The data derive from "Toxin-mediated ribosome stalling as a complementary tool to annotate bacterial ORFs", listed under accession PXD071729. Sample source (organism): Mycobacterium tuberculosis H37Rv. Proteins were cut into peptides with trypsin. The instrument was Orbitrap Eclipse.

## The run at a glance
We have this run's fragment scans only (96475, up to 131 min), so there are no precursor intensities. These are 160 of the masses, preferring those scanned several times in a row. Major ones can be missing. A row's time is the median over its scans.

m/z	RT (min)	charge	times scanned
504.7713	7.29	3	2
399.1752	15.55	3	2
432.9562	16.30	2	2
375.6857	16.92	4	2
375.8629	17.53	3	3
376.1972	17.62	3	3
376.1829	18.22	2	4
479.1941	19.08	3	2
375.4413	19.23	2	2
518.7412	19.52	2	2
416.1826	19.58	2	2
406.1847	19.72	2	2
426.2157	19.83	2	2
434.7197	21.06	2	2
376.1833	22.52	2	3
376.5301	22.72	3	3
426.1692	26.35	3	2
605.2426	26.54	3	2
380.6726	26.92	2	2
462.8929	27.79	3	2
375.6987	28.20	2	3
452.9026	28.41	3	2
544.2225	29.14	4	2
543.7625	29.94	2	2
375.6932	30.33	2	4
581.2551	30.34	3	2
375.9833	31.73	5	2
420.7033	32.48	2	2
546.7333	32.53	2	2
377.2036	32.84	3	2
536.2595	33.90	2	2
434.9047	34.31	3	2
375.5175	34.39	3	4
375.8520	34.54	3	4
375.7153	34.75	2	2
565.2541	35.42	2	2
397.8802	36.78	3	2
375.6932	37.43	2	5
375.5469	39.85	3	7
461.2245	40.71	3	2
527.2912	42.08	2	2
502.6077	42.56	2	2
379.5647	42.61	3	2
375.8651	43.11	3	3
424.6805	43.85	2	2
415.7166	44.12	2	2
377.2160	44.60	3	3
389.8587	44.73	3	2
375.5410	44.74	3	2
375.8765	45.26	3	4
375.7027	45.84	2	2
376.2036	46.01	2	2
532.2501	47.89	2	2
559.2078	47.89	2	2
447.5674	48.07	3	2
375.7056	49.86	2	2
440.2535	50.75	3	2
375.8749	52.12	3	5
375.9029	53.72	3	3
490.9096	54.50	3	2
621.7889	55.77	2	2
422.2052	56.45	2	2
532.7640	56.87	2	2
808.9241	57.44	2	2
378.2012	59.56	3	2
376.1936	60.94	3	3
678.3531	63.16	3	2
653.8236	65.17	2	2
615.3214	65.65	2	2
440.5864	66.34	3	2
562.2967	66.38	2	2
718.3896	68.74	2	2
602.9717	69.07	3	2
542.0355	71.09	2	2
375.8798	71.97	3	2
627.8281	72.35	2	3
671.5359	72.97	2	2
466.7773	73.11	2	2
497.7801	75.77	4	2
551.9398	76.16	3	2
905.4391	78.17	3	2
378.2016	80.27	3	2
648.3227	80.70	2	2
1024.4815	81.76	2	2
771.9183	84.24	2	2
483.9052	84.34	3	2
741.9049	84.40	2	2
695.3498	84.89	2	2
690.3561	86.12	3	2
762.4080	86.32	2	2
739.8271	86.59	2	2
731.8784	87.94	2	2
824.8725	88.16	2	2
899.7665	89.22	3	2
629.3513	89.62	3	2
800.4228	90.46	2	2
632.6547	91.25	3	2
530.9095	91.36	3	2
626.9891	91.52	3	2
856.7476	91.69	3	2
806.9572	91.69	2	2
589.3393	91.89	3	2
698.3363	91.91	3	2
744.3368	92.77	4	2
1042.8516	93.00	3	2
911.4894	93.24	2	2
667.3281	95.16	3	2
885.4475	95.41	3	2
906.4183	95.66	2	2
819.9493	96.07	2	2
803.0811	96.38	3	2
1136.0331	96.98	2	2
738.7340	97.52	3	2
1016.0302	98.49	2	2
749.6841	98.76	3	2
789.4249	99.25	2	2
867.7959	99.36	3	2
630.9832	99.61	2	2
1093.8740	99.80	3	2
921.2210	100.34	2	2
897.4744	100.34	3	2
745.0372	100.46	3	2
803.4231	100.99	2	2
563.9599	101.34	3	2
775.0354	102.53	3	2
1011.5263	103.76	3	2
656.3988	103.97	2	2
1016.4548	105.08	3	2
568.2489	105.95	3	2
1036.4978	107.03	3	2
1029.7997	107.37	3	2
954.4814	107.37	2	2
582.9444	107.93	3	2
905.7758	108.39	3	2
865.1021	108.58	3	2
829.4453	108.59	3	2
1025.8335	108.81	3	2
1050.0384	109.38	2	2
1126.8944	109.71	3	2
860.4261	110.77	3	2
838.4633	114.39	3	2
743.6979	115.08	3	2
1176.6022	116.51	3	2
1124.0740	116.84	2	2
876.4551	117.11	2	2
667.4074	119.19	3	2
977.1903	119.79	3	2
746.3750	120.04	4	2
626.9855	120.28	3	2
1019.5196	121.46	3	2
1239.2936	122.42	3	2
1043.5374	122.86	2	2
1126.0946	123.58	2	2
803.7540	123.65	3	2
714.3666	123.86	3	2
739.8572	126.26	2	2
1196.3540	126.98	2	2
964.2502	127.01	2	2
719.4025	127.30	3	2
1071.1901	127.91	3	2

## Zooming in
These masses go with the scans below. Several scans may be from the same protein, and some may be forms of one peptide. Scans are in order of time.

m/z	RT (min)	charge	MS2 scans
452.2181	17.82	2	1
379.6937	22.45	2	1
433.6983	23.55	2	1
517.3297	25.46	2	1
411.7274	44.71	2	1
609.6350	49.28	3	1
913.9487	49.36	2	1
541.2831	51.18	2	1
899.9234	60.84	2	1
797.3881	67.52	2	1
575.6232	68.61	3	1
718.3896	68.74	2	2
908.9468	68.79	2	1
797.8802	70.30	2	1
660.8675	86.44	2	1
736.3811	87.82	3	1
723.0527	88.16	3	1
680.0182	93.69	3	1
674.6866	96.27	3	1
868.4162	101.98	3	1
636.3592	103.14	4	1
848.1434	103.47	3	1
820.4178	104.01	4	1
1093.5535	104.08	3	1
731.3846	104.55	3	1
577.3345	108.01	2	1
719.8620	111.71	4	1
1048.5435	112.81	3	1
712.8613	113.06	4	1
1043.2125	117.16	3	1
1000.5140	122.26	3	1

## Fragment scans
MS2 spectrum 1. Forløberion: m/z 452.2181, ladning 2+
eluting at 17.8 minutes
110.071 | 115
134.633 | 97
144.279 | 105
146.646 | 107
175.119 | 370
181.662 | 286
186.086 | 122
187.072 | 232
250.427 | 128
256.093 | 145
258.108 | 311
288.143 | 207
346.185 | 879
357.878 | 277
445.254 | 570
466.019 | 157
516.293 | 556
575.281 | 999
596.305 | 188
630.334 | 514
Rank 1: DGTNAVGNR (almost certain, 99%)
From: Protein RecA (recA, P9WHJ3)
Assigned peaks:
175.119: y1
346.185: y3
445.254: y4
516.293: y5
630.334: y6
256.093: b3-H2O

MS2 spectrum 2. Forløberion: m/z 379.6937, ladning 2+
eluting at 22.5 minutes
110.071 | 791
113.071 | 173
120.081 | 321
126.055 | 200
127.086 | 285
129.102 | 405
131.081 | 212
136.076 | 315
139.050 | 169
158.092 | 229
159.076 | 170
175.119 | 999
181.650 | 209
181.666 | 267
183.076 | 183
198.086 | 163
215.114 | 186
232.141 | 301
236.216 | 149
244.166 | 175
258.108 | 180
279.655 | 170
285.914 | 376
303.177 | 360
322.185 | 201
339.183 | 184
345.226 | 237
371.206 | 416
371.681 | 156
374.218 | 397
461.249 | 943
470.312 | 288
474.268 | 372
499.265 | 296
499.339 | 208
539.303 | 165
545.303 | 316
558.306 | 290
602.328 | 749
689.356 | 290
Rank 1: (+42.01)-TGPSAAGR (almost certain, 99%)
From: ESX-1 secretion-associated protein EspG1 (espG1, P96210)
Assigned peaks:
175.119: y1
232.141: y2
303.177: y3
374.218: y4
461.249: y5
558.306: y6
279.655: y6++
158.092: y1-NH3
215.114: y2-NH3
183.076: b2-H2O

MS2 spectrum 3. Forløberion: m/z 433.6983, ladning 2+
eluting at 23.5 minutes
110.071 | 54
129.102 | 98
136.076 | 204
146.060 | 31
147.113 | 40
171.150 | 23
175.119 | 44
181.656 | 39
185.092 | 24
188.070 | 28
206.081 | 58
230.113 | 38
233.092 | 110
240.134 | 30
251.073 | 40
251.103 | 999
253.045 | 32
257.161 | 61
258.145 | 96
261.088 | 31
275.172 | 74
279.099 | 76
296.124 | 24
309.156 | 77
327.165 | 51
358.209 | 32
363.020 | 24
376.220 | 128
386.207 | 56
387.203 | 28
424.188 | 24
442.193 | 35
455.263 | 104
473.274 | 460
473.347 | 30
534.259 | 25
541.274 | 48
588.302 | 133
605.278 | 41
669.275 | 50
Rank 1: DYDPTQK (almost certain, 99%)
From: Protein RecA (recA, P9WHJ3)
Assigned peaks:
147.113: y1
275.172: y2
376.220: y3
473.274: y4
588.302: y5
279.099: b2
129.102: y1-H2O
257.161: y2-H2O
258.145: y2-NH3
358.209: y3-H2O
455.263: y4-H2O
261.088: b2-H2O
251.103: a2
230.113: internal TQ
309.156: internal PTQ-H2O
327.165: internal PTQ
442.193: internal DPTQ
136.076: imm. Y

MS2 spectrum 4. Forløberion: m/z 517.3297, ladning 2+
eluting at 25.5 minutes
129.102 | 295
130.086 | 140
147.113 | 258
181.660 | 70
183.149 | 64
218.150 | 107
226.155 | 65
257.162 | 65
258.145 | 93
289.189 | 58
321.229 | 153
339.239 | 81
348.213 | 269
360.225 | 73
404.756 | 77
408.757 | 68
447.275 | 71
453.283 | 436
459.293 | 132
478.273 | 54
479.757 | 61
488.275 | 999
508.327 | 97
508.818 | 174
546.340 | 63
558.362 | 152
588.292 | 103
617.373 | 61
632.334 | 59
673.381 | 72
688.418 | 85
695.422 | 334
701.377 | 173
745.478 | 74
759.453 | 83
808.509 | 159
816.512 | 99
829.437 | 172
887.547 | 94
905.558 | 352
Rank 1: KPIHVVAAAK (almost certain, 99%)
From: Protein RecA (recA, P9WHJ3)
Assigned peaks:
147.113: y1
218.150: y2
289.189: y3
360.225: y4
459.293: y5
558.362: y6
695.422: y7
348.213: y7++
808.509: y8
404.756: y8++
905.558: y9
453.283: y9++
226.155: b2
339.239: b3
745.478: b7
816.512: b8
408.757: b8++
887.547: b9
129.102: y1-H2O
130.086: y1-NH3
321.229: b3-H2O
508.327: parent-H2O++
508.818: parent-NH3++
447.275: internal PIHV
546.340: internal PIHVV

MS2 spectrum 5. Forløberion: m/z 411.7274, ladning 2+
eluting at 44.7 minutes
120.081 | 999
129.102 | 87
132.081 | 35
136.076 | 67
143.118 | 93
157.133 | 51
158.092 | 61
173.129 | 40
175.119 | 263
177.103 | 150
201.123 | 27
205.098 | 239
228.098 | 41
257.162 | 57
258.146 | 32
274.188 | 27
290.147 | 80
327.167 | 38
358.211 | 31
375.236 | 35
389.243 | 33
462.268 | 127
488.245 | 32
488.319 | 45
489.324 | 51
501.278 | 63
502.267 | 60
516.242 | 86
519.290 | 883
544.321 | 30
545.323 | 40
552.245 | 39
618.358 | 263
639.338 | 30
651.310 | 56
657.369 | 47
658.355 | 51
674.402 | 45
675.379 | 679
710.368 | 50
Rank 1: FGVGSTVR (almost certain, 99%)
From: Protein RecA (recA, P9WHJ3)
Assigned peaks:
175.119: y1
274.188: y2
375.236: y3
462.268: y4
519.290: y5
618.358: y6
675.379: y7
205.098: b2
158.092: y1-NH3
257.162: y2-NH3
358.211: y3-NH3
501.278: y5-H2O
502.267: y5-NH3
657.369: y7-H2O
658.355: y7-NH3
177.103: a2
173.129: internal TV-CO
201.123: internal TV
120.081: imm. F

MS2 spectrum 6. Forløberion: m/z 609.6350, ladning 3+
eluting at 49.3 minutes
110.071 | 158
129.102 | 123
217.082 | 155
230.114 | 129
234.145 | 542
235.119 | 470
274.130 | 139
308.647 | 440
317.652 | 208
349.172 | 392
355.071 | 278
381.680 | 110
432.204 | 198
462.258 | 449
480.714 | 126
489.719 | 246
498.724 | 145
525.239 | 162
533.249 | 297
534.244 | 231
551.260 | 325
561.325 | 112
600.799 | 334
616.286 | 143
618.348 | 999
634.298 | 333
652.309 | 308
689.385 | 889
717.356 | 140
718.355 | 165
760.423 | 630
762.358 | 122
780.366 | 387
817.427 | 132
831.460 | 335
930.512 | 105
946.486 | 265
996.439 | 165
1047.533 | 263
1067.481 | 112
Rank 1: HPGGTTTQTDAAAGVLDSK (almost certain, 99%)
From: ESX-1 secretion-associated protein EspG1 (espG1, P96210)
Assigned peaks:
234.145: y2
349.172: y3
462.258: y4
561.325: y5
618.348: y6
689.385: y7
760.423: y8
831.460: y9
946.486: y10
1047.533: y11
235.119: b2
551.260: b6
652.309: b7
780.366: b8
996.439: b10
498.724: b10++
1067.481: b11
534.244: b11++
129.102: y1-H2O
274.130: b3-H2O
432.204: b5-H2O
533.249: b6-H2O
634.298: b7-H2O
317.652: b7-H2O++
762.358: b8-H2O
381.680: b8-H2O++
489.719: b10-H2O++
525.239: b11-H2O++
217.082: internal TD
230.114: internal TQ
110.071: imm. H

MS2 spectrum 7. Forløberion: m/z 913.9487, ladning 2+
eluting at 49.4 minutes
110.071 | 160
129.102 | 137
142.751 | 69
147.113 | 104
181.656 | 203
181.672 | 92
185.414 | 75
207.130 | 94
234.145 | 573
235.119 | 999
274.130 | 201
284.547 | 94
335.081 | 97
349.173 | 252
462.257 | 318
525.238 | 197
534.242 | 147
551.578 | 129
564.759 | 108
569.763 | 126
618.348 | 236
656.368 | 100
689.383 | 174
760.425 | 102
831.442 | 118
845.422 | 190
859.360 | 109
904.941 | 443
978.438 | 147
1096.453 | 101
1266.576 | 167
Same neutral mass as scan 6, in a different charge state and at about the same time. Shared peaks include scan 6's b2, b11++, y2, y3, y4, y6, y7 and y8.
Rank 1: HPGGTTTQTDAAAGVLDSK (almost certain, 99%)
From: ESX-1 secretion-associated protein EspG1 (espG1, P96210)
Assigned peaks:
147.113: y1
234.145: y2
349.173: y3
462.257: y4
618.348: y6
689.383: y7
760.425: y8
845.422: y18++
235.119: b2
534.242: b11++
569.763: b12++
1266.576: b14
129.102: y1-H2O
274.130: b3-H2O
978.438: b10-H2O
525.238: b11-H2O++
904.941: parent-H2O++
110.071: imm. H

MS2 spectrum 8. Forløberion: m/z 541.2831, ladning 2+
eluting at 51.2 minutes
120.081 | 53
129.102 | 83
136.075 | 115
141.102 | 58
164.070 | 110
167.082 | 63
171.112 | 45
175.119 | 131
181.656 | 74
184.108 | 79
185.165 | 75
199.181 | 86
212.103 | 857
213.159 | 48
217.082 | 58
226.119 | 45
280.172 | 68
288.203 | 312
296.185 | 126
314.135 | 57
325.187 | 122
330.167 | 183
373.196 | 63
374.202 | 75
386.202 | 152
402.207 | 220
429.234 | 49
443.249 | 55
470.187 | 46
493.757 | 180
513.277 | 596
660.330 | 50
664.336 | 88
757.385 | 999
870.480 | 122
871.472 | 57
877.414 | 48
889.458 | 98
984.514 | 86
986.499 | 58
Rank 1: PNIPQEDLR (highly likely, 90%)
From: ESX-1 secretion-associated protein EspG1 (espG1, P96210)
Assigned peaks:
175.119: y1
288.203: y2
660.330: y5
757.385: y6
984.514: y8
212.103: b2
325.187: b3
386.202: y3-NH3
184.108: a2
226.119: internal PQ
470.187: internal PQED

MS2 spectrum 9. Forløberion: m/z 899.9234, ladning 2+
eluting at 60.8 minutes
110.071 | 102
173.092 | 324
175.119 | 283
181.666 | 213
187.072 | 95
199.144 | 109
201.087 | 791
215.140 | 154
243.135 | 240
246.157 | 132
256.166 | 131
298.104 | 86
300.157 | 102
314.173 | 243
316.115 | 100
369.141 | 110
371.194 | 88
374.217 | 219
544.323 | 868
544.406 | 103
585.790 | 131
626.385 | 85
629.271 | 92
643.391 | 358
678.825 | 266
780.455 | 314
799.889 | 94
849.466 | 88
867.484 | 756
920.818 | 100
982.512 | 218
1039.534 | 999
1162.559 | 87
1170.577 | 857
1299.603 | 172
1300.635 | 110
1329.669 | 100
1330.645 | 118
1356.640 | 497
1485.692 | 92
Rank 1: AELEGEMGDSHVGLQAR (almost certain, 99%)
From: Protein RecA (recA, P9WHJ3)
Assigned peaks:
175.119: y1
246.157: y2
374.217: y3
544.323: y5
643.391: y6
780.455: y7
867.484: y8
982.512: y9
1039.534: y10
1170.577: y11
585.790: y11++
1299.603: y12
1356.640: y13
678.825: y13++
1485.692: y14
799.889: y15++
201.087: b2
314.173: b3
849.466: y8-H2O
173.092: a2
187.072: internal EG
215.140: internal EL-CO
243.135: internal EL
298.104: internal EGE-H2O
300.157: internal LEG
316.115: internal EGE
110.071: imm. H

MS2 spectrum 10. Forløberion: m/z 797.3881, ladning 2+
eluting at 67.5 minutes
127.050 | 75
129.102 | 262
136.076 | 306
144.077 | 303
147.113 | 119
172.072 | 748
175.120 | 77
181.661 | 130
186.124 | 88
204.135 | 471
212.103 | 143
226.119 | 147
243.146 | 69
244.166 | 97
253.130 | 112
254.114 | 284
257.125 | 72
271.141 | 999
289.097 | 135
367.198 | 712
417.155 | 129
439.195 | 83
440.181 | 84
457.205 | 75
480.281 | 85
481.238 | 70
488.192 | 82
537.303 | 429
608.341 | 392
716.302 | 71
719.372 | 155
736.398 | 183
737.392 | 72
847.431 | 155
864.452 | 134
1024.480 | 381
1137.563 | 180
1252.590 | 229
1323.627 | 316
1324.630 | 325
Rank 1: NGVADLC(+57.02)QQAGIYGK (almost certain, 99%)
From: Protein RecA (recA, P9WHJ3)
Assigned peaks:
147.113: y1
204.135: y2
367.198: y3
480.281: y4
537.303: y5
608.341: y6
736.398: y7
864.452: y8
1024.480: y9
1137.563: y10
1252.590: y11
1323.627: y12
172.072: b2
271.141: b3
457.205: b5
129.102: y1-H2O
186.124: y2-H2O
719.372: y7-NH3
847.431: y8-NH3
253.130: b3-H2O
254.114: b3-NH3
439.195: b5-H2O
440.181: b5-NH3
144.077: a2
243.146: a3
257.125: internal QQ
289.097: internal C(+57.02)Q
417.155: internal C(+57.02)QQ
488.192: internal C(+57.02)QQA
136.076: imm. Y
1324.630: y12 iso1

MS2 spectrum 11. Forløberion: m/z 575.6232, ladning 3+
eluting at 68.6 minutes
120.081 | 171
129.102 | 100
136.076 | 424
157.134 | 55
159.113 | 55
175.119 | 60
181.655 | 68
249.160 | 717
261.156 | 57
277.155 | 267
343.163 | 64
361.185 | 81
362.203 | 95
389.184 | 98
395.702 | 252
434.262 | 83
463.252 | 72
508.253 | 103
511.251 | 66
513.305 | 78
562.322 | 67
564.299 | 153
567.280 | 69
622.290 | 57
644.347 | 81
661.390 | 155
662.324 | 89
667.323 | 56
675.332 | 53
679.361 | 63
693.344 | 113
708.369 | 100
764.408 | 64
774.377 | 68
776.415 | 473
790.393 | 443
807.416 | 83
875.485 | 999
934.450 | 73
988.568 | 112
Rank 1: DKIGVMFGSPETTTGGK (almost certain, 99%)
From: Protein RecA (recA, P9WHJ3)
Assigned peaks:
261.156: y3
362.203: y4
463.252: y5
564.299: y6
693.344: y7
790.393: y8
395.702: y8++
934.450: y10
513.305: b5
644.347: b6
129.102: y1-H2O
675.332: y7-H2O
508.253: b10-NH3++
389.184: internal FGSP
120.081: imm. F
Probably mixed in: YLVDVQSVTK, charge 2, m/z 576.32; its peaks: b2 277.155, y4 434.262, y5 562.322, y6 661.390, y7 776.415, y8 875.485, y9 988.568

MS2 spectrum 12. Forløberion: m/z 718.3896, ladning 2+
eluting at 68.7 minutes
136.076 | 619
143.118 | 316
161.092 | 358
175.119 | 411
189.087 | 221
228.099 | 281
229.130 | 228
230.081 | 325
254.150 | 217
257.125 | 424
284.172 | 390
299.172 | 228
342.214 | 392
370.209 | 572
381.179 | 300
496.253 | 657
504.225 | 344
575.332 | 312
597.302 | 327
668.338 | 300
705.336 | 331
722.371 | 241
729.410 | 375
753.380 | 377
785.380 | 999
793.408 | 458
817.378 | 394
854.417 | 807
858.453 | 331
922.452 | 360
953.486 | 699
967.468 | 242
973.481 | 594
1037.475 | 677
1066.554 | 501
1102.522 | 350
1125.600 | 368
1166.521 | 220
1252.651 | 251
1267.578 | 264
Rank 1: IAGGAIVWATPDHK (almost certain, 99%)
From: Protein RecA (recA, P9WHJ3)
Assigned peaks:
284.172: y2
496.253: y4
597.302: y5
668.338: y6
854.417: y7
953.486: y8
299.172: b4
370.209: b5
342.214: a5
257.125: internal AGGA
Probably mixed in: GLTEDEAM(+15.99)AMVVR, charge 2, m/z 719.34; its peaks: y1 175.119, y5 575.332, y6 722.371, y7 793.408, y8 922.452, y9 1037.475, y10 1166.521

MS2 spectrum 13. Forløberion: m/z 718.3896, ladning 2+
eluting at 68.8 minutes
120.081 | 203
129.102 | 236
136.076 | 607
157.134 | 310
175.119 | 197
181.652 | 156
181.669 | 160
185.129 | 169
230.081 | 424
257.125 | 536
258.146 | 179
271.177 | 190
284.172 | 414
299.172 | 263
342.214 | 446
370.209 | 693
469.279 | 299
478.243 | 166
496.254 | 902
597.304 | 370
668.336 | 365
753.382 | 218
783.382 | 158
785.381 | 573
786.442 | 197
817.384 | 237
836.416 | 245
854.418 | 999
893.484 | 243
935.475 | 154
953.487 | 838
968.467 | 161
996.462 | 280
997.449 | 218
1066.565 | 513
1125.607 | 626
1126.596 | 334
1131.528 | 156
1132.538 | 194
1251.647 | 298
Same precursor as scan 12 and at about the same time. Recurring here: scan 12's b4, b5, y2, y4, y5, y6, y7 and y8.
Rank 1: IAGGAIVWATPDHK (almost certain, 99%)
From: Protein RecA (recA, P9WHJ3)
Assigned peaks:
284.172: y2
496.254: y4
597.304: y5
668.336: y6
854.418: y7
953.487: y8
1066.565: y9
1251.647: y12
185.129: b2
299.172: b4
370.209: b5
129.102: y1-H2O
478.243: y4-H2O
935.475: y8-H2O
157.134: a2
271.177: a4
342.214: a5
257.125: internal AGGA

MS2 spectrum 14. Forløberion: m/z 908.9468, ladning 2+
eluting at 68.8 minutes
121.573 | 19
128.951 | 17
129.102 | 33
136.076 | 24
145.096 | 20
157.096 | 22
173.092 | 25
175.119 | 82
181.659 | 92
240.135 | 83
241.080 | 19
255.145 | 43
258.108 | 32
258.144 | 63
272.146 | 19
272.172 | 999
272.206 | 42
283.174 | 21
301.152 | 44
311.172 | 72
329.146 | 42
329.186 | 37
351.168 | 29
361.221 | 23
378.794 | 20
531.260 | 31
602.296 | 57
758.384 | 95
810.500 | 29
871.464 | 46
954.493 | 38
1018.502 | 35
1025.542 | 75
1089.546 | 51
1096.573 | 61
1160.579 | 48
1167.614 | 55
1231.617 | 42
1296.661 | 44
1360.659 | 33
Rank 1: GVTAQEAAAM(+15.99)IGVASGDPR (almost certain, 99%)
From: Protein RecA (recA, P9WHJ3)
Assigned peaks:
175.119: y1
272.172: y2
531.260: y5
602.296: y6
758.384: y8
871.464: y9
1018.502: y10
1089.546: y11
1160.579: y12
1231.617: y13
1360.659: y14
157.096: b2
258.144: b3
329.186: b4
255.145: y2-NH3
1025.542: y11-CH4SO
1096.573: y12-CH4SO
1167.614: y13-CH4SO
1296.661: y14-CH4SO
240.135: b3-H2O
311.172: b4-H2O
129.102: a2
173.092: internal TA
258.108: internal QE
301.152: internal TAQ
329.146: internal AQE

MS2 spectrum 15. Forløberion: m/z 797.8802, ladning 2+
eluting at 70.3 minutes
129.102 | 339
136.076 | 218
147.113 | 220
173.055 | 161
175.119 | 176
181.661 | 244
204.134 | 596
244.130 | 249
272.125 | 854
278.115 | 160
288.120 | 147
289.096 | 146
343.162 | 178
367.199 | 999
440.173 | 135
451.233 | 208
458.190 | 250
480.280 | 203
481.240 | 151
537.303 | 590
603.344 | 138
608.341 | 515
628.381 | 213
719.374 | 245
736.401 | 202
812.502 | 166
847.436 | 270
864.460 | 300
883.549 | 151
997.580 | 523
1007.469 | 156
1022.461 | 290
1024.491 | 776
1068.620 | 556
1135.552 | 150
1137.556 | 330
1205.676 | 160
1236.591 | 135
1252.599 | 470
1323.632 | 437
Relative to scan 10, the neutral mass is about 0.98 Da heavier. Recurring here: scan 10's y4, y5, y6, y7, y8, y9, y11 and y12. Shifted by that mass: scan 10's b2 to 173.055, b3 to 272.125, b5 to 458.190.
Rank 1: N(+0.98)GVADLC(+57.02)QQAGIYGK (almost certain, 98%)
From: Protein RecA (recA, P9WHJ3)
Assigned peaks:
147.113: y1
204.134: y2
367.199: y3
480.280: y4
537.303: y5
608.341: y6
736.401: y7
864.460: y8
1024.491: y9
1252.599: y11
1323.632: y12
173.055: b2
272.125: b3
343.162: b4
458.190: b5
129.102: y1-H2O
719.374: y7-NH3
847.436: y8-NH3
1007.469: y9-NH3
440.173: b5-H2O
244.130: a3
289.096: internal C(+57.02)Q
136.076: imm. Y

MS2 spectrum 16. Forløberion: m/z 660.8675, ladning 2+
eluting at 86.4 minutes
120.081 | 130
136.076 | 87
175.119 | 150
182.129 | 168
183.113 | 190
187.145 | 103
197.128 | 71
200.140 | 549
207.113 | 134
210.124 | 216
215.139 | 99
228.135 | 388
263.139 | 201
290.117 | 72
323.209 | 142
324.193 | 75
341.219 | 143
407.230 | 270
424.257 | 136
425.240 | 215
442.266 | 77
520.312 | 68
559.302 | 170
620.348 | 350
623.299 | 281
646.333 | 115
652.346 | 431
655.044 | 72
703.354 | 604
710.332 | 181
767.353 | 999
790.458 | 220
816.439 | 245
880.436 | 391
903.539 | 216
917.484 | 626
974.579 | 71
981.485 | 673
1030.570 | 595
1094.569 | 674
Rank 1: SGTTAIFINQLR (more likely than not, 75%) / other (less likely, 25%)
From: Protein RecA (recA, P9WHJ3), if the peptide is right
Assigned peaks:
175.119: y1
790.458: y6
903.539: y7
974.579: y8
652.346: parent-NH3++
120.081: imm. F

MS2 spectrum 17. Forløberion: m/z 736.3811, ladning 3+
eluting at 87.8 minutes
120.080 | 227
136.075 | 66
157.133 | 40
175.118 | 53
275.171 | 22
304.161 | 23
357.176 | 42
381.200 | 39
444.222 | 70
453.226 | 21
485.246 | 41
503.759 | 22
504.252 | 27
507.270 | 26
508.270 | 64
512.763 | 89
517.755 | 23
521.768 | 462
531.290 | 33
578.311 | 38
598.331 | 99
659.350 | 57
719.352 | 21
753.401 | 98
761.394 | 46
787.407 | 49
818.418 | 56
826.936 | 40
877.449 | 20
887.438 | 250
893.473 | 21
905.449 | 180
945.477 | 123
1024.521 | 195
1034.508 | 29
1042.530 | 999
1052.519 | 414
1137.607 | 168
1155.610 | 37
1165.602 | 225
Rank 1: RVGGDLYGSFLPGTQQNLER (almost certain, 99%)
From: ESX-1 secretion-associated protein EspG1 (espG1, P96210)
Assigned peaks:
175.118: y1
304.161: y2
531.290: y4
659.350: y5
787.407: y6
945.477: y8
1042.530: y9
521.768: y9++
1155.610: y10
578.311: y10++
485.246: b5
598.331: b6
761.394: b7
381.200: b7++
818.418: b8
905.449: b9
453.226: b9++
1052.519: b10
1165.602: b11
1024.521: y9-H2O
512.763: y9-H2O++
1137.607: y10-H2O
120.080: b2-NH3++
887.438: b9-H2O
444.222: b9-H2O++
1034.508: b10-H2O
517.755: b10-H2O++
877.449: a9
357.176: internal NLE
136.075: imm. Y

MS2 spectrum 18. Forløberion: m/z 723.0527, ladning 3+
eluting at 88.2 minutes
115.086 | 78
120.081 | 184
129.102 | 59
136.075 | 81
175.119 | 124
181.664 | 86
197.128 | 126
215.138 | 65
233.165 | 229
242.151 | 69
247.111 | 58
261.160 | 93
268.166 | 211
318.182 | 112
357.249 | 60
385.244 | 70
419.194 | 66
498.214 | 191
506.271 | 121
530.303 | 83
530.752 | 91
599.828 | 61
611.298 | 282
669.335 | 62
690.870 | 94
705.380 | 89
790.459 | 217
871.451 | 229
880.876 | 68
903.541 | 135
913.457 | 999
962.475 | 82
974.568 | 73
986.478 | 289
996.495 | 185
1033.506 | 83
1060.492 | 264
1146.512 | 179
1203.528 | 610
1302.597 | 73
Rank 1: KM(+15.99)TGALNNSGTTAIFINQLR via the M+1 peak (highly likely, 90%)
From: Protein RecA (recA, P9WHJ3)
Assigned peaks:
175.119: y1
530.303: y4
790.459: y6
903.541: y7
974.568: y8
120.081: imm. F

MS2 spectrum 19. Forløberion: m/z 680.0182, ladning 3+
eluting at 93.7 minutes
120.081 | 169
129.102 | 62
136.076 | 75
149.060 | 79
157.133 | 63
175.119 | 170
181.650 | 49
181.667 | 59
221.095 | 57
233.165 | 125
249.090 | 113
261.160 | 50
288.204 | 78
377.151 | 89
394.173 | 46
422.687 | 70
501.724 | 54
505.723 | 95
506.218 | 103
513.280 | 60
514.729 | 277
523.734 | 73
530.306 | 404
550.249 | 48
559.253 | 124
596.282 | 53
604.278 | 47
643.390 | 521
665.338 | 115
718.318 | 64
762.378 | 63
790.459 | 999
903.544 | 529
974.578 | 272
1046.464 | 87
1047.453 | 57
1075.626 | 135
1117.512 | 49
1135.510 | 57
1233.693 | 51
Rank 1: M(+15.99)TGALNNSGTTAIFINQLR (almost certain, 99%)
From: Protein RecA (recA, P9WHJ3)
Assigned peaks:
175.119: y1
288.204: y2
530.306: y4
643.390: y5
790.459: y6
903.544: y7
974.578: y8
1075.626: y9
1233.693: y11
249.090: b2
377.151: b4
604.278: b6
718.318: b7
1135.510: b12
513.280: y4-NH3
1046.464: b11-H2O
1047.453: b11-NH3
221.095: a2
233.165: internal IF-CO
261.160: internal IF
120.081: imm. F

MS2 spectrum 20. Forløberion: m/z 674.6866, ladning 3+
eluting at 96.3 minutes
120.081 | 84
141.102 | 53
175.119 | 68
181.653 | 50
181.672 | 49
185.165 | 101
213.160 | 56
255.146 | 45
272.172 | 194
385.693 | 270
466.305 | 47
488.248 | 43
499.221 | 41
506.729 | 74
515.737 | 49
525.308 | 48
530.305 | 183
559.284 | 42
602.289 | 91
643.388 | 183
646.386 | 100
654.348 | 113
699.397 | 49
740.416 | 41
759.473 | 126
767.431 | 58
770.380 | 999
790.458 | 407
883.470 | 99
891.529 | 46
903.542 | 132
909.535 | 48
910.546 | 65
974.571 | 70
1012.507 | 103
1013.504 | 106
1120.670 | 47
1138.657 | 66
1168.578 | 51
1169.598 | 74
Compared with scan 19, this peptide measures about 15.99 Da lighter. The peaks in common include scan 19's y1, y4, y5, y6, y7 and y8.
Rank 1: MTGALNNSGTTAIFINQLR (highly likely, 90%)
From: Protein RecA (recA, P9WHJ3)
Assigned peaks:
175.119: y1
530.305: y4
643.388: y5
790.458: y6
903.542: y7
974.571: y8
120.081: imm. F
Probably mixed in: LVGTLPASLGVEIPANSEPR, charge 3, m/z 674.04; its peaks: b2 213.160, y2 272.172, y4 488.248, y5 602.289, y7 770.380, b10 909.535, y9 1012.507

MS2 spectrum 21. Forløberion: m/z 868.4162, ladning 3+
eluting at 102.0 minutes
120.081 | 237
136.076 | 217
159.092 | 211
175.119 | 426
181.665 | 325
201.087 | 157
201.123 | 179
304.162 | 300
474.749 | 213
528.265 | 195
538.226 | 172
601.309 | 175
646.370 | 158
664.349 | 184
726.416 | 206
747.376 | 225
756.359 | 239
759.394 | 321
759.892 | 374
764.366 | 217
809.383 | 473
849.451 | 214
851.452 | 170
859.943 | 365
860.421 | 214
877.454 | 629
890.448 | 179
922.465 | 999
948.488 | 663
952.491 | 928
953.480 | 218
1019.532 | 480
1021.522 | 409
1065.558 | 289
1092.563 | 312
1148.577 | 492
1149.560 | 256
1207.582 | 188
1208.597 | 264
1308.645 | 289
Rank 1: RGSQATYLAAEM(+15.99)TDAVLNYLDER (almost certain, 99%)
From: Protein RecA (recA, P9WHJ3)
Assigned peaks:
175.119: y1
304.162: y2
809.383: y6
922.465: y7
1021.522: y8
1092.563: y9
1207.582: y10
1308.645: y11
601.309: b6
764.366: b7
877.454: b8
948.488: b9
474.749: b9++
1019.532: b10
1148.577: b11
860.421: b8-NH3
201.087: internal AE
136.076: imm. Y

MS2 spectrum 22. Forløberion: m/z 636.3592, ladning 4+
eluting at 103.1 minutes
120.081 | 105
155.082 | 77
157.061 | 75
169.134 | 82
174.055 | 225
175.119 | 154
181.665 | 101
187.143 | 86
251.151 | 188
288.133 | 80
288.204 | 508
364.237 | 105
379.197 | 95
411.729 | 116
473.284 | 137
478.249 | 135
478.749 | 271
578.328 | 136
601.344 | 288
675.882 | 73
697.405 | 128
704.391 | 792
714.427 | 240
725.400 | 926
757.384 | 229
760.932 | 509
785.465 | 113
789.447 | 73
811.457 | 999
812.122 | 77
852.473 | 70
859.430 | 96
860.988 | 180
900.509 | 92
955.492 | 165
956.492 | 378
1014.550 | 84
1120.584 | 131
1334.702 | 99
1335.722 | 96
Relative to scan 8, this peptide measures about 1460.86 Da heavier. The peaks in common include that scan's y1, y2 and y6.
Rank 1: LHLVDFPVTLGIRPNIPQEDLR (almost certain, 99%)
From: ESX-1 secretion-associated protein EspG1 (espG1, P96210)
Assigned peaks:
175.119: y1
288.204: y2
757.384: y6
379.197: y6++
675.882: y11++
704.391: y12++
760.932: y13++
811.457: y14++
860.988: y15++
251.151: b2
364.237: b3
578.328: b5
725.400: b6
411.729: b7++
852.473: y7-H2O
900.509: y16-H2O++
697.405: a6
120.081: imm. F

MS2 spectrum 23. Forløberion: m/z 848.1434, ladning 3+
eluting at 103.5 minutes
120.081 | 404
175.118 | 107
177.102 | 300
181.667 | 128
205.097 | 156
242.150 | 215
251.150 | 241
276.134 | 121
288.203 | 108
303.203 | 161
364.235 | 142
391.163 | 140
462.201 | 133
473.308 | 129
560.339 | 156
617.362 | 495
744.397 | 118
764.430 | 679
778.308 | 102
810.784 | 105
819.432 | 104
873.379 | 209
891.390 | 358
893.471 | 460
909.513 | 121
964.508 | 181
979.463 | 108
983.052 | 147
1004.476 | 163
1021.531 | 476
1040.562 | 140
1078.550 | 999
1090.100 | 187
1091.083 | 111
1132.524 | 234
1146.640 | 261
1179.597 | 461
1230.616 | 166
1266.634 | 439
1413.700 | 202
Same neutral mass as scan 22, at another charge and at about the same time. The peaks in common include scan 22's b2, b3, y1 and y2.
Rank 1: LHLVDFPVTLGIRPNIPQEDLR (highly likely, 90%)
From: ESX-1 secretion-associated protein EspG1 (espG1, P96210)
Assigned peaks:
175.118: y1
288.203: y2
909.513: y16++
983.052: y17++
1040.562: y18++
1090.100: y19++
1146.640: y20++
251.150: b2
364.235: b3
120.081: imm. F
Probably mixed in: GFADAGSDGIIQFSTGGAEFGSGLGVK, charge 3, m/z 849.08; its peaks: b2 205.097, b3 276.134, y3 303.203, b4 391.163, b5 462.201, y5 473.308, y6 560.339, y7 617.362, y8 764.430, b10 891.390, y9 893.471, y10 964.508, y11 1021.531, y12 1078.550, b12 1132.524, y13 1179.597, y14 1266.634, y15 1413.700

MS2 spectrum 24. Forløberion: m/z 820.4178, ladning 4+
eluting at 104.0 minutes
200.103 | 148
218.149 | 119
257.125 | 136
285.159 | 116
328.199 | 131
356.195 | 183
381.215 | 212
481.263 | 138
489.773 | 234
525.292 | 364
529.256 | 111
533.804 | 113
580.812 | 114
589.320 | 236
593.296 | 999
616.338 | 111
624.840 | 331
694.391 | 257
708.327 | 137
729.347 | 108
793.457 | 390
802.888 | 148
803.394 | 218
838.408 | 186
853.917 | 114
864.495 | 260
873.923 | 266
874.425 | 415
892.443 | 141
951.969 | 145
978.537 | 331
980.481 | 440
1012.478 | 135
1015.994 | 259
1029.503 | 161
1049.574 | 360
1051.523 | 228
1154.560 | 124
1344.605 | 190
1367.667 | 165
Rank 1: TTVALHAVANAQAAGGVAAFIDAEHALDPDYAK (almost certain, 99%)
From: Protein RecA (recA, P9WHJ3)
Assigned peaks:
218.149: y2
381.215: y3
593.296: y5
708.327: y6
892.443: y8
1029.503: y9
1344.605: y12
729.347: y13++
802.888: y14++
838.408: y15++
873.923: y16++
951.969: y18++
980.481: y19++
1015.994: y20++
1051.523: y21++
694.391: b7
793.457: b8
864.495: b9
978.537: b10
489.773: b10++
1049.574: b11
525.292: b11++
589.320: b12++
624.840: b13++
803.394: y7-H2O
874.425: y8-H2O
1012.478: y9-NH3
481.263: b10-NH3++
580.812: b12-NH3++
200.103: internal AQ
257.125: internal ANA
285.159: internal VAN
356.195: internal AVAN

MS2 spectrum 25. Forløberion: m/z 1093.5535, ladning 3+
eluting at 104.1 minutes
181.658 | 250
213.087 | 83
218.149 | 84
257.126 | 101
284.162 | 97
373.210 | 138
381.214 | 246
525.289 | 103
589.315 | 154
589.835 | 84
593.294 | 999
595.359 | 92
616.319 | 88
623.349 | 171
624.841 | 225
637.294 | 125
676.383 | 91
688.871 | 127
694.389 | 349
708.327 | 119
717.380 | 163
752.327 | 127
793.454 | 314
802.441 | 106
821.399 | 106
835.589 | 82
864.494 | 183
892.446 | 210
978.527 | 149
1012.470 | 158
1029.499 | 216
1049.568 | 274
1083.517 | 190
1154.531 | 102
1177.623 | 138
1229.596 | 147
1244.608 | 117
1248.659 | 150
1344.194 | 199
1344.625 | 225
The same neutral mass as scan 24, in a different charge state and at about the same time. The peaks in common include that scan's b13++, y2, y3, y5, y6, y8, y9 and y12.
Rank 1: TTVALHAVANAQAAGGVAAFIDAEHALDPDYAK (almost certain, 99%)
From: Protein RecA (recA, P9WHJ3)
Assigned peaks:
218.149: y2
381.214: y3
593.294: y5
708.327: y6
821.399: y7
892.446: y8
1029.499: y9
1229.596: y11
1344.625: y12
373.210: b4
623.349: b6
694.389: b7
793.454: b8
864.494: b9
978.527: b10
1049.568: b11
525.289: b11++
1177.623: b12
589.315: b12++
1248.659: b13
624.841: b13++
688.871: b15++
717.380: b16++
802.441: b18++
1012.470: y9-NH3
284.162: b3-H2O
676.383: b7-H2O
616.319: b13-NH3++
595.359: a6
213.087: internal DP
257.126: internal ANA

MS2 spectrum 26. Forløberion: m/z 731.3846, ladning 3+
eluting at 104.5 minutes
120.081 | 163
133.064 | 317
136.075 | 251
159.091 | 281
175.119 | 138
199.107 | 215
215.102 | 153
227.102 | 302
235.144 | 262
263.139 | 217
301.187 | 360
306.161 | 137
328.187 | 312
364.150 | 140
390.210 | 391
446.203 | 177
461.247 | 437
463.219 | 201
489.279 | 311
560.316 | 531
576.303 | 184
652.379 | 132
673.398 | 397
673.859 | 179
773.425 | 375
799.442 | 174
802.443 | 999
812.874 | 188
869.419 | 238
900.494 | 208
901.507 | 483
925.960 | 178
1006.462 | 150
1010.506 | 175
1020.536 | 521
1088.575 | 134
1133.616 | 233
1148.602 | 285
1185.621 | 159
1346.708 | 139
Rank 1: VYAEIVGNPTGW(+3.99)VEIVASQR (highly likely, 85%) / other (less likely, 15%)
From: ESX-1 secretion-associated protein EspG1 (espG1, P96210)
Assigned peaks:
175.119: y1
390.210: y3
461.247: y4
560.316: y5
673.398: y6
802.443: y7
901.507: y8
1148.602: y10
1346.708: y12
673.859: y12++
263.139: b2
463.219: b4
576.303: b5
235.144: a2
199.107: internal PT
364.150: internal YAE
446.203: internal PTGW(+3.99)
136.075: imm. Y
159.091: imm. W

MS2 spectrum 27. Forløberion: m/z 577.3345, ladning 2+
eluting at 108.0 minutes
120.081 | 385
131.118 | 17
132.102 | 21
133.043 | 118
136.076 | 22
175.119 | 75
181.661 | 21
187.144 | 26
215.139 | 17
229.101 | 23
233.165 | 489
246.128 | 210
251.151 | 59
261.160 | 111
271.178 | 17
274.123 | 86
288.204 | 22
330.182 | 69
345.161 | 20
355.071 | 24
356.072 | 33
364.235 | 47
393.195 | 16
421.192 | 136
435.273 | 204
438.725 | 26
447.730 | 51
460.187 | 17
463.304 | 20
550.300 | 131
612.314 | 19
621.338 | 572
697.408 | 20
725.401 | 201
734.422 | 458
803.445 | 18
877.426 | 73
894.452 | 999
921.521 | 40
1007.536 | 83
Compared with scan 22, this peptide measures about 1388.75 Da lighter. Shared peaks include that scan's b2, b3 and b6.
Rank 1: LHLVDFPVTL (highly likely, 85%) / other (less likely, 15%)
From: ESX-1 secretion-associated protein EspG1 (espG1, P96210)
Assigned peaks:
132.102: y1
251.151: b2
364.235: b3
463.304: b4
725.401: b6
921.521: b8
215.139: y2-H2O
697.408: a6
120.081: imm. F

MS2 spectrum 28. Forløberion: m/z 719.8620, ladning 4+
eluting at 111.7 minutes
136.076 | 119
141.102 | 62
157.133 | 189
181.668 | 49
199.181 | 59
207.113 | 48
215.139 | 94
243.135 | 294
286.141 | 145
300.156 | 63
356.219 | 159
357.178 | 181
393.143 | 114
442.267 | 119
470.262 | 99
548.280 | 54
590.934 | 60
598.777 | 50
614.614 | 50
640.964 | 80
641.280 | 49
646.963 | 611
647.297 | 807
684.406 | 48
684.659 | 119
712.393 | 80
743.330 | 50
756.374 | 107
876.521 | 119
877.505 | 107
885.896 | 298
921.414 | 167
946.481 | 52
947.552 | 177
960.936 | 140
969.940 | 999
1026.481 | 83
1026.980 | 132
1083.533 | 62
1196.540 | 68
Rank 1: ALDGLLELLPAGAW(+31.99)LDHTSDHAQASSR (less likely, 35%) / other (more likely than not, 65%)
From: ESX-1 secretion-associated protein EspG1 (espG1, P96210), if the peptide is right
Assigned peaks:
548.280: y5
756.374: y7
1196.540: y11
598.777: y11++
885.896: y16++
590.934: y16+++
921.414: y17++
614.614: y17+++
969.940: y18++
646.963: y18+++
1026.481: y19++
684.659: y19+++
300.156: b3
357.178: b4
470.262: b5
712.393: b7
960.936: y18-H2O++
157.133: a2
442.267: a5
215.139: internal LE-CO
243.135: internal LE
286.141: internal LDG
356.219: internal LLE
647.297: y18+++ iso1
1026.980: y19++ iso1

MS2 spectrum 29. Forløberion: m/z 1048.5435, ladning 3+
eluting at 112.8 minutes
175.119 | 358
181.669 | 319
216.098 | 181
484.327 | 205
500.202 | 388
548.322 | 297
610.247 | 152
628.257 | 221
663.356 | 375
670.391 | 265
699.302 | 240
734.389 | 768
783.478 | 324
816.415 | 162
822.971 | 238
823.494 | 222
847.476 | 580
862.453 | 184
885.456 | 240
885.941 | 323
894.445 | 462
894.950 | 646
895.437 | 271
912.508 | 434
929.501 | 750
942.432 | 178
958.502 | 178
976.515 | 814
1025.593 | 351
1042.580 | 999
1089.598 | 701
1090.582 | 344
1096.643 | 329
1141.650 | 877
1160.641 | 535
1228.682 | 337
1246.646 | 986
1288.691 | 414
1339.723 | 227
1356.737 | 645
Rank 1: KLGVDTDSLLVSQPDTGEQALEIADM(+15.99)LIR (almost certain, 99%)
From: Protein RecA (recA, P9WHJ3)
Assigned peaks:
175.119: y1
548.322: y4
663.356: y5
734.389: y6
847.476: y7
976.515: y8
1089.598: y9
1160.641: y10
1288.691: y11
894.445: y16++
816.415: b8
929.501: b9
1042.580: b10
1141.650: b11
1228.682: b12
1356.737: b13
484.327: y4-CH4SO
670.391: y6-CH4SO
783.478: y7-CH4SO
958.502: y8-H2O
1096.643: y10-CH4SO
862.453: y16-CH4SO++
885.456: y16-H2O++
885.941: y16-NH3++
1339.723: b13-NH3
216.098: internal SQ
500.202: internal PDTGE
628.257: internal PDTGEQ
894.950: y16++ iso1

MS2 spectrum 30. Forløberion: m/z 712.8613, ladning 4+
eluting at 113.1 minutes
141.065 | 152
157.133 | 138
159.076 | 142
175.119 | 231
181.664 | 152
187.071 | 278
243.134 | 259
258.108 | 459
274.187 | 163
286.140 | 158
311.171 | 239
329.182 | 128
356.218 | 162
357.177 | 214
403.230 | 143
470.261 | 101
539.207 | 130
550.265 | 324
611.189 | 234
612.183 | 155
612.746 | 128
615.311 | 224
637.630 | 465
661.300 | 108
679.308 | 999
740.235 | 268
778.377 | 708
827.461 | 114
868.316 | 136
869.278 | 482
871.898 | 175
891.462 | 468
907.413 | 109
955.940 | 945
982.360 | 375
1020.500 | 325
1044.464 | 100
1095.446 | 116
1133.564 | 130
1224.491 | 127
Rank 1: ALDGLLELLPAGAW(+3.99)LDHTSDHAQASSR (less likely, 30%) / other (more likely than not, 70%)
From: ESX-1 secretion-associated protein EspG1 (espG1, P96210), if the peptide is right
Assigned peaks:
175.119: y1
871.898: y16++
907.413: y17++
955.940: y18++
637.630: y18+++
357.177: b4
470.261: b5
157.133: a2
329.182: a4
286.140: internal LDG
356.218: internal LLE

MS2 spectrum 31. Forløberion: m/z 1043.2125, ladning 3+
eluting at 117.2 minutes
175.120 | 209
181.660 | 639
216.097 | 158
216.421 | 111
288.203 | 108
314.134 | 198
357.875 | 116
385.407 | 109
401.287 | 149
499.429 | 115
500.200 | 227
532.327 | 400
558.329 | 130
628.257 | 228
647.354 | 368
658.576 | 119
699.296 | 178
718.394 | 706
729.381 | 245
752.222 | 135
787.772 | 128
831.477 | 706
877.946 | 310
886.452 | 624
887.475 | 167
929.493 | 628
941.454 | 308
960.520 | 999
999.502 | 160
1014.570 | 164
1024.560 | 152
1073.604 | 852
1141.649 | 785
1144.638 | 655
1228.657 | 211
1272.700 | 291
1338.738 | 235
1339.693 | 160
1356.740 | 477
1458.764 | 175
Relative to scan 29, this peptide measures about 15.99 Da lighter. The peaks in common include that scan's b9, b11, b13 and y1. Moved by the same mass: that scan's y4 to 532.327, y5 to 647.354, y6 to 718.394, y7 to 831.477, y8 to 960.520.
Rank 1: KLGVDTDSLLVSQPDTGEQALEIADMLIR (almost certain, 99%)
From: Protein RecA (recA, P9WHJ3)
Assigned peaks:
175.120: y1
288.203: y2
401.287: y3
532.327: y4
647.354: y5
718.394: y6
831.477: y7
960.520: y8
1073.604: y9
1144.638: y10
1272.700: y11
1458.764: y13
886.452: y16++
729.381: b7
929.493: b9
1141.649: b11
1356.740: b13
877.946: y16-NH3++
1024.560: b10-H2O
1338.738: b13-H2O
216.097: internal SQ
314.134: internal PDT
500.200: internal PDTGE
628.257: internal PDTGEQ

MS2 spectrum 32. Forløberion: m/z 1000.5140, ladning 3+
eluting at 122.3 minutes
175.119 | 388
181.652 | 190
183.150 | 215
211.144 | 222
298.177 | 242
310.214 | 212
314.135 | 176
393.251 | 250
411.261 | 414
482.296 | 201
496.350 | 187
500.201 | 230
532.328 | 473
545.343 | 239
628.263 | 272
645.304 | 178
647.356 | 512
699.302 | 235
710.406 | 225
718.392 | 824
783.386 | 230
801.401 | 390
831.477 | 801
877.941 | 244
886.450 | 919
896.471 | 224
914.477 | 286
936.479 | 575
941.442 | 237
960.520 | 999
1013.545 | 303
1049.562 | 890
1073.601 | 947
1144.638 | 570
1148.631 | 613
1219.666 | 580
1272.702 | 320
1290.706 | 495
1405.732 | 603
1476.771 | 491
Relative to scan 31, the neutral mass is about 128.10 Da lighter. The peaks in common include scan 31's y5, y6, y7, y8, y9, y10, y11 and y16++. Moved by the same mass: that scan's b9 to 801.401 (b8 here), b11 to 1013.545 (b10 here).
Rank 1: LGVDTDSLLVSQPDTGEQALEIADMLIR (highly likely, 90%)
From: Protein RecA (recA, P9WHJ3)
Assigned peaks:
175.119: y1
532.328: y4
647.356: y5
718.392: y6
831.477: y7
960.520: y8
1073.601: y9
1144.638: y10
1272.702: y11
886.450: y16++
801.401: b8
914.477: b9
1013.545: b10
877.941: y16-NH3++
783.386: b8-H2O
896.471: b9-H2O
314.135: internal PDT
500.201: internal PDTGE
Probably mixed in: LPVTLADAAVLFEDSALVR, charge 2, m/z 1000.56; its peaks: b2 211.144, b3 310.214, b4 411.261, y5 545.343, b7 710.406, y8 936.479, y9 1049.562, y10 1148.631, y11 1219.666, y12 1290.706, y13 1405.732, y14 1476.771

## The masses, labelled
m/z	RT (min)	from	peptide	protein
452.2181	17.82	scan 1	DGTNAVGNR	recA
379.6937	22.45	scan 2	(+42.01)-TGPSAAGR	espG1
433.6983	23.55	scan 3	DYDPTQK	recA
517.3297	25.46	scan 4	KPIHVVAAAK	recA
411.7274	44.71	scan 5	FGVGSTVR	recA
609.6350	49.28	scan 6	HPGGTTTQTDAAAGVLDSK	espG1
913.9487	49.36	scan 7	HPGGTTTQTDAAAGVLDSK	espG1
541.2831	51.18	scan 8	PNIPQEDLR	espG1
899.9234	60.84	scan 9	AELEGEMGDSHVGLQAR	recA
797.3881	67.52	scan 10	NGVADLC(+57.02)QQAGIYGK	recA
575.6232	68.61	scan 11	DKIGVMFGSPETTTGGK	recA
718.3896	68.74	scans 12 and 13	IAGGAIVWATPDHK	recA
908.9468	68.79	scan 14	GVTAQEAAAM(+15.99)IGVASGDPR	recA
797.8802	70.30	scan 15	N(+0.98)GVADLC(+57.02)QQAGIYGK	recA
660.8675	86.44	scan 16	SGTTAIFINQLR (uncertain)	recA, if the peptide is right
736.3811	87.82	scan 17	RVGGDLYGSFLPGTQQNLER	espG1
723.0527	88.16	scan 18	KM(+15.99)TGALNNSGTTAIFINQLR via the M+1 peak	recA
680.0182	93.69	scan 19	M(+15.99)TGALNNSGTTAIFINQLR	recA
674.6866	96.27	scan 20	MTGALNNSGTTAIFINQLR	recA
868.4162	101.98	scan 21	RGSQATYLAAEM(+15.99)TDAVLNYLDER	recA
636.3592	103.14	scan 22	LHLVDFPVTLGIRPNIPQEDLR	espG1
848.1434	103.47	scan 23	LHLVDFPVTLGIRPNIPQEDLR	espG1
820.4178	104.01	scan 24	TTVALHAVANAQAAGGVAAFIDAEHALDPDYAK	recA
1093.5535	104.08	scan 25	TTVALHAVANAQAAGGVAAFIDAEHALDPDYAK	recA
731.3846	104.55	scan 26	VYAEIVGNPTGW(+3.99)VEIVASQR	espG1
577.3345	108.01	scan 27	LHLVDFPVTL	espG1
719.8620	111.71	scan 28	ALDGLLELLPAGAW(+31.99)LDHTSDHAQASSR (only a guess)	espG1, if the peptide is right
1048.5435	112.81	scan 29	KLGVDTDSLLVSQPDTGEQALEIADM(+15.99)LIR	recA
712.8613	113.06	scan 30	ALDGLLELLPAGAW(+3.99)LDHTSDHAQASSR (only a guess)	espG1, if the peptide is right
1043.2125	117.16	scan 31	KLGVDTDSLLVSQPDTGEQALEIADMLIR	recA
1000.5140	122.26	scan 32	LGVDTDSLLVSQPDTGEQALEIADMLIR	recA

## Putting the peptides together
- Scans 1, 3, 4, 5, 9, 10, 11, 12, 13, 14, 15, 18, 19, 20, 21, 24, 25, 29, 31 and 32: 15 peptides of Protein RecA (recA, P9WHJ3). These scans cover residues 74-135, 154-170, 178-214, 234-242, 278-287, 312-325, 427-441, 506-520 and 577-618 of its 790 residues. Scan 16 may belong here too.
- Scans 2, 6, 7, 8, 17, 22, 23, 26 and 27: 7 peptides of ESX-1 secretion-associated protein EspG1 (espG1, P96210). These scans cover residues 2-9, 33-54, 188-226 and 236-255 of its 283 residues. Scans 28 and 30 may belong here too.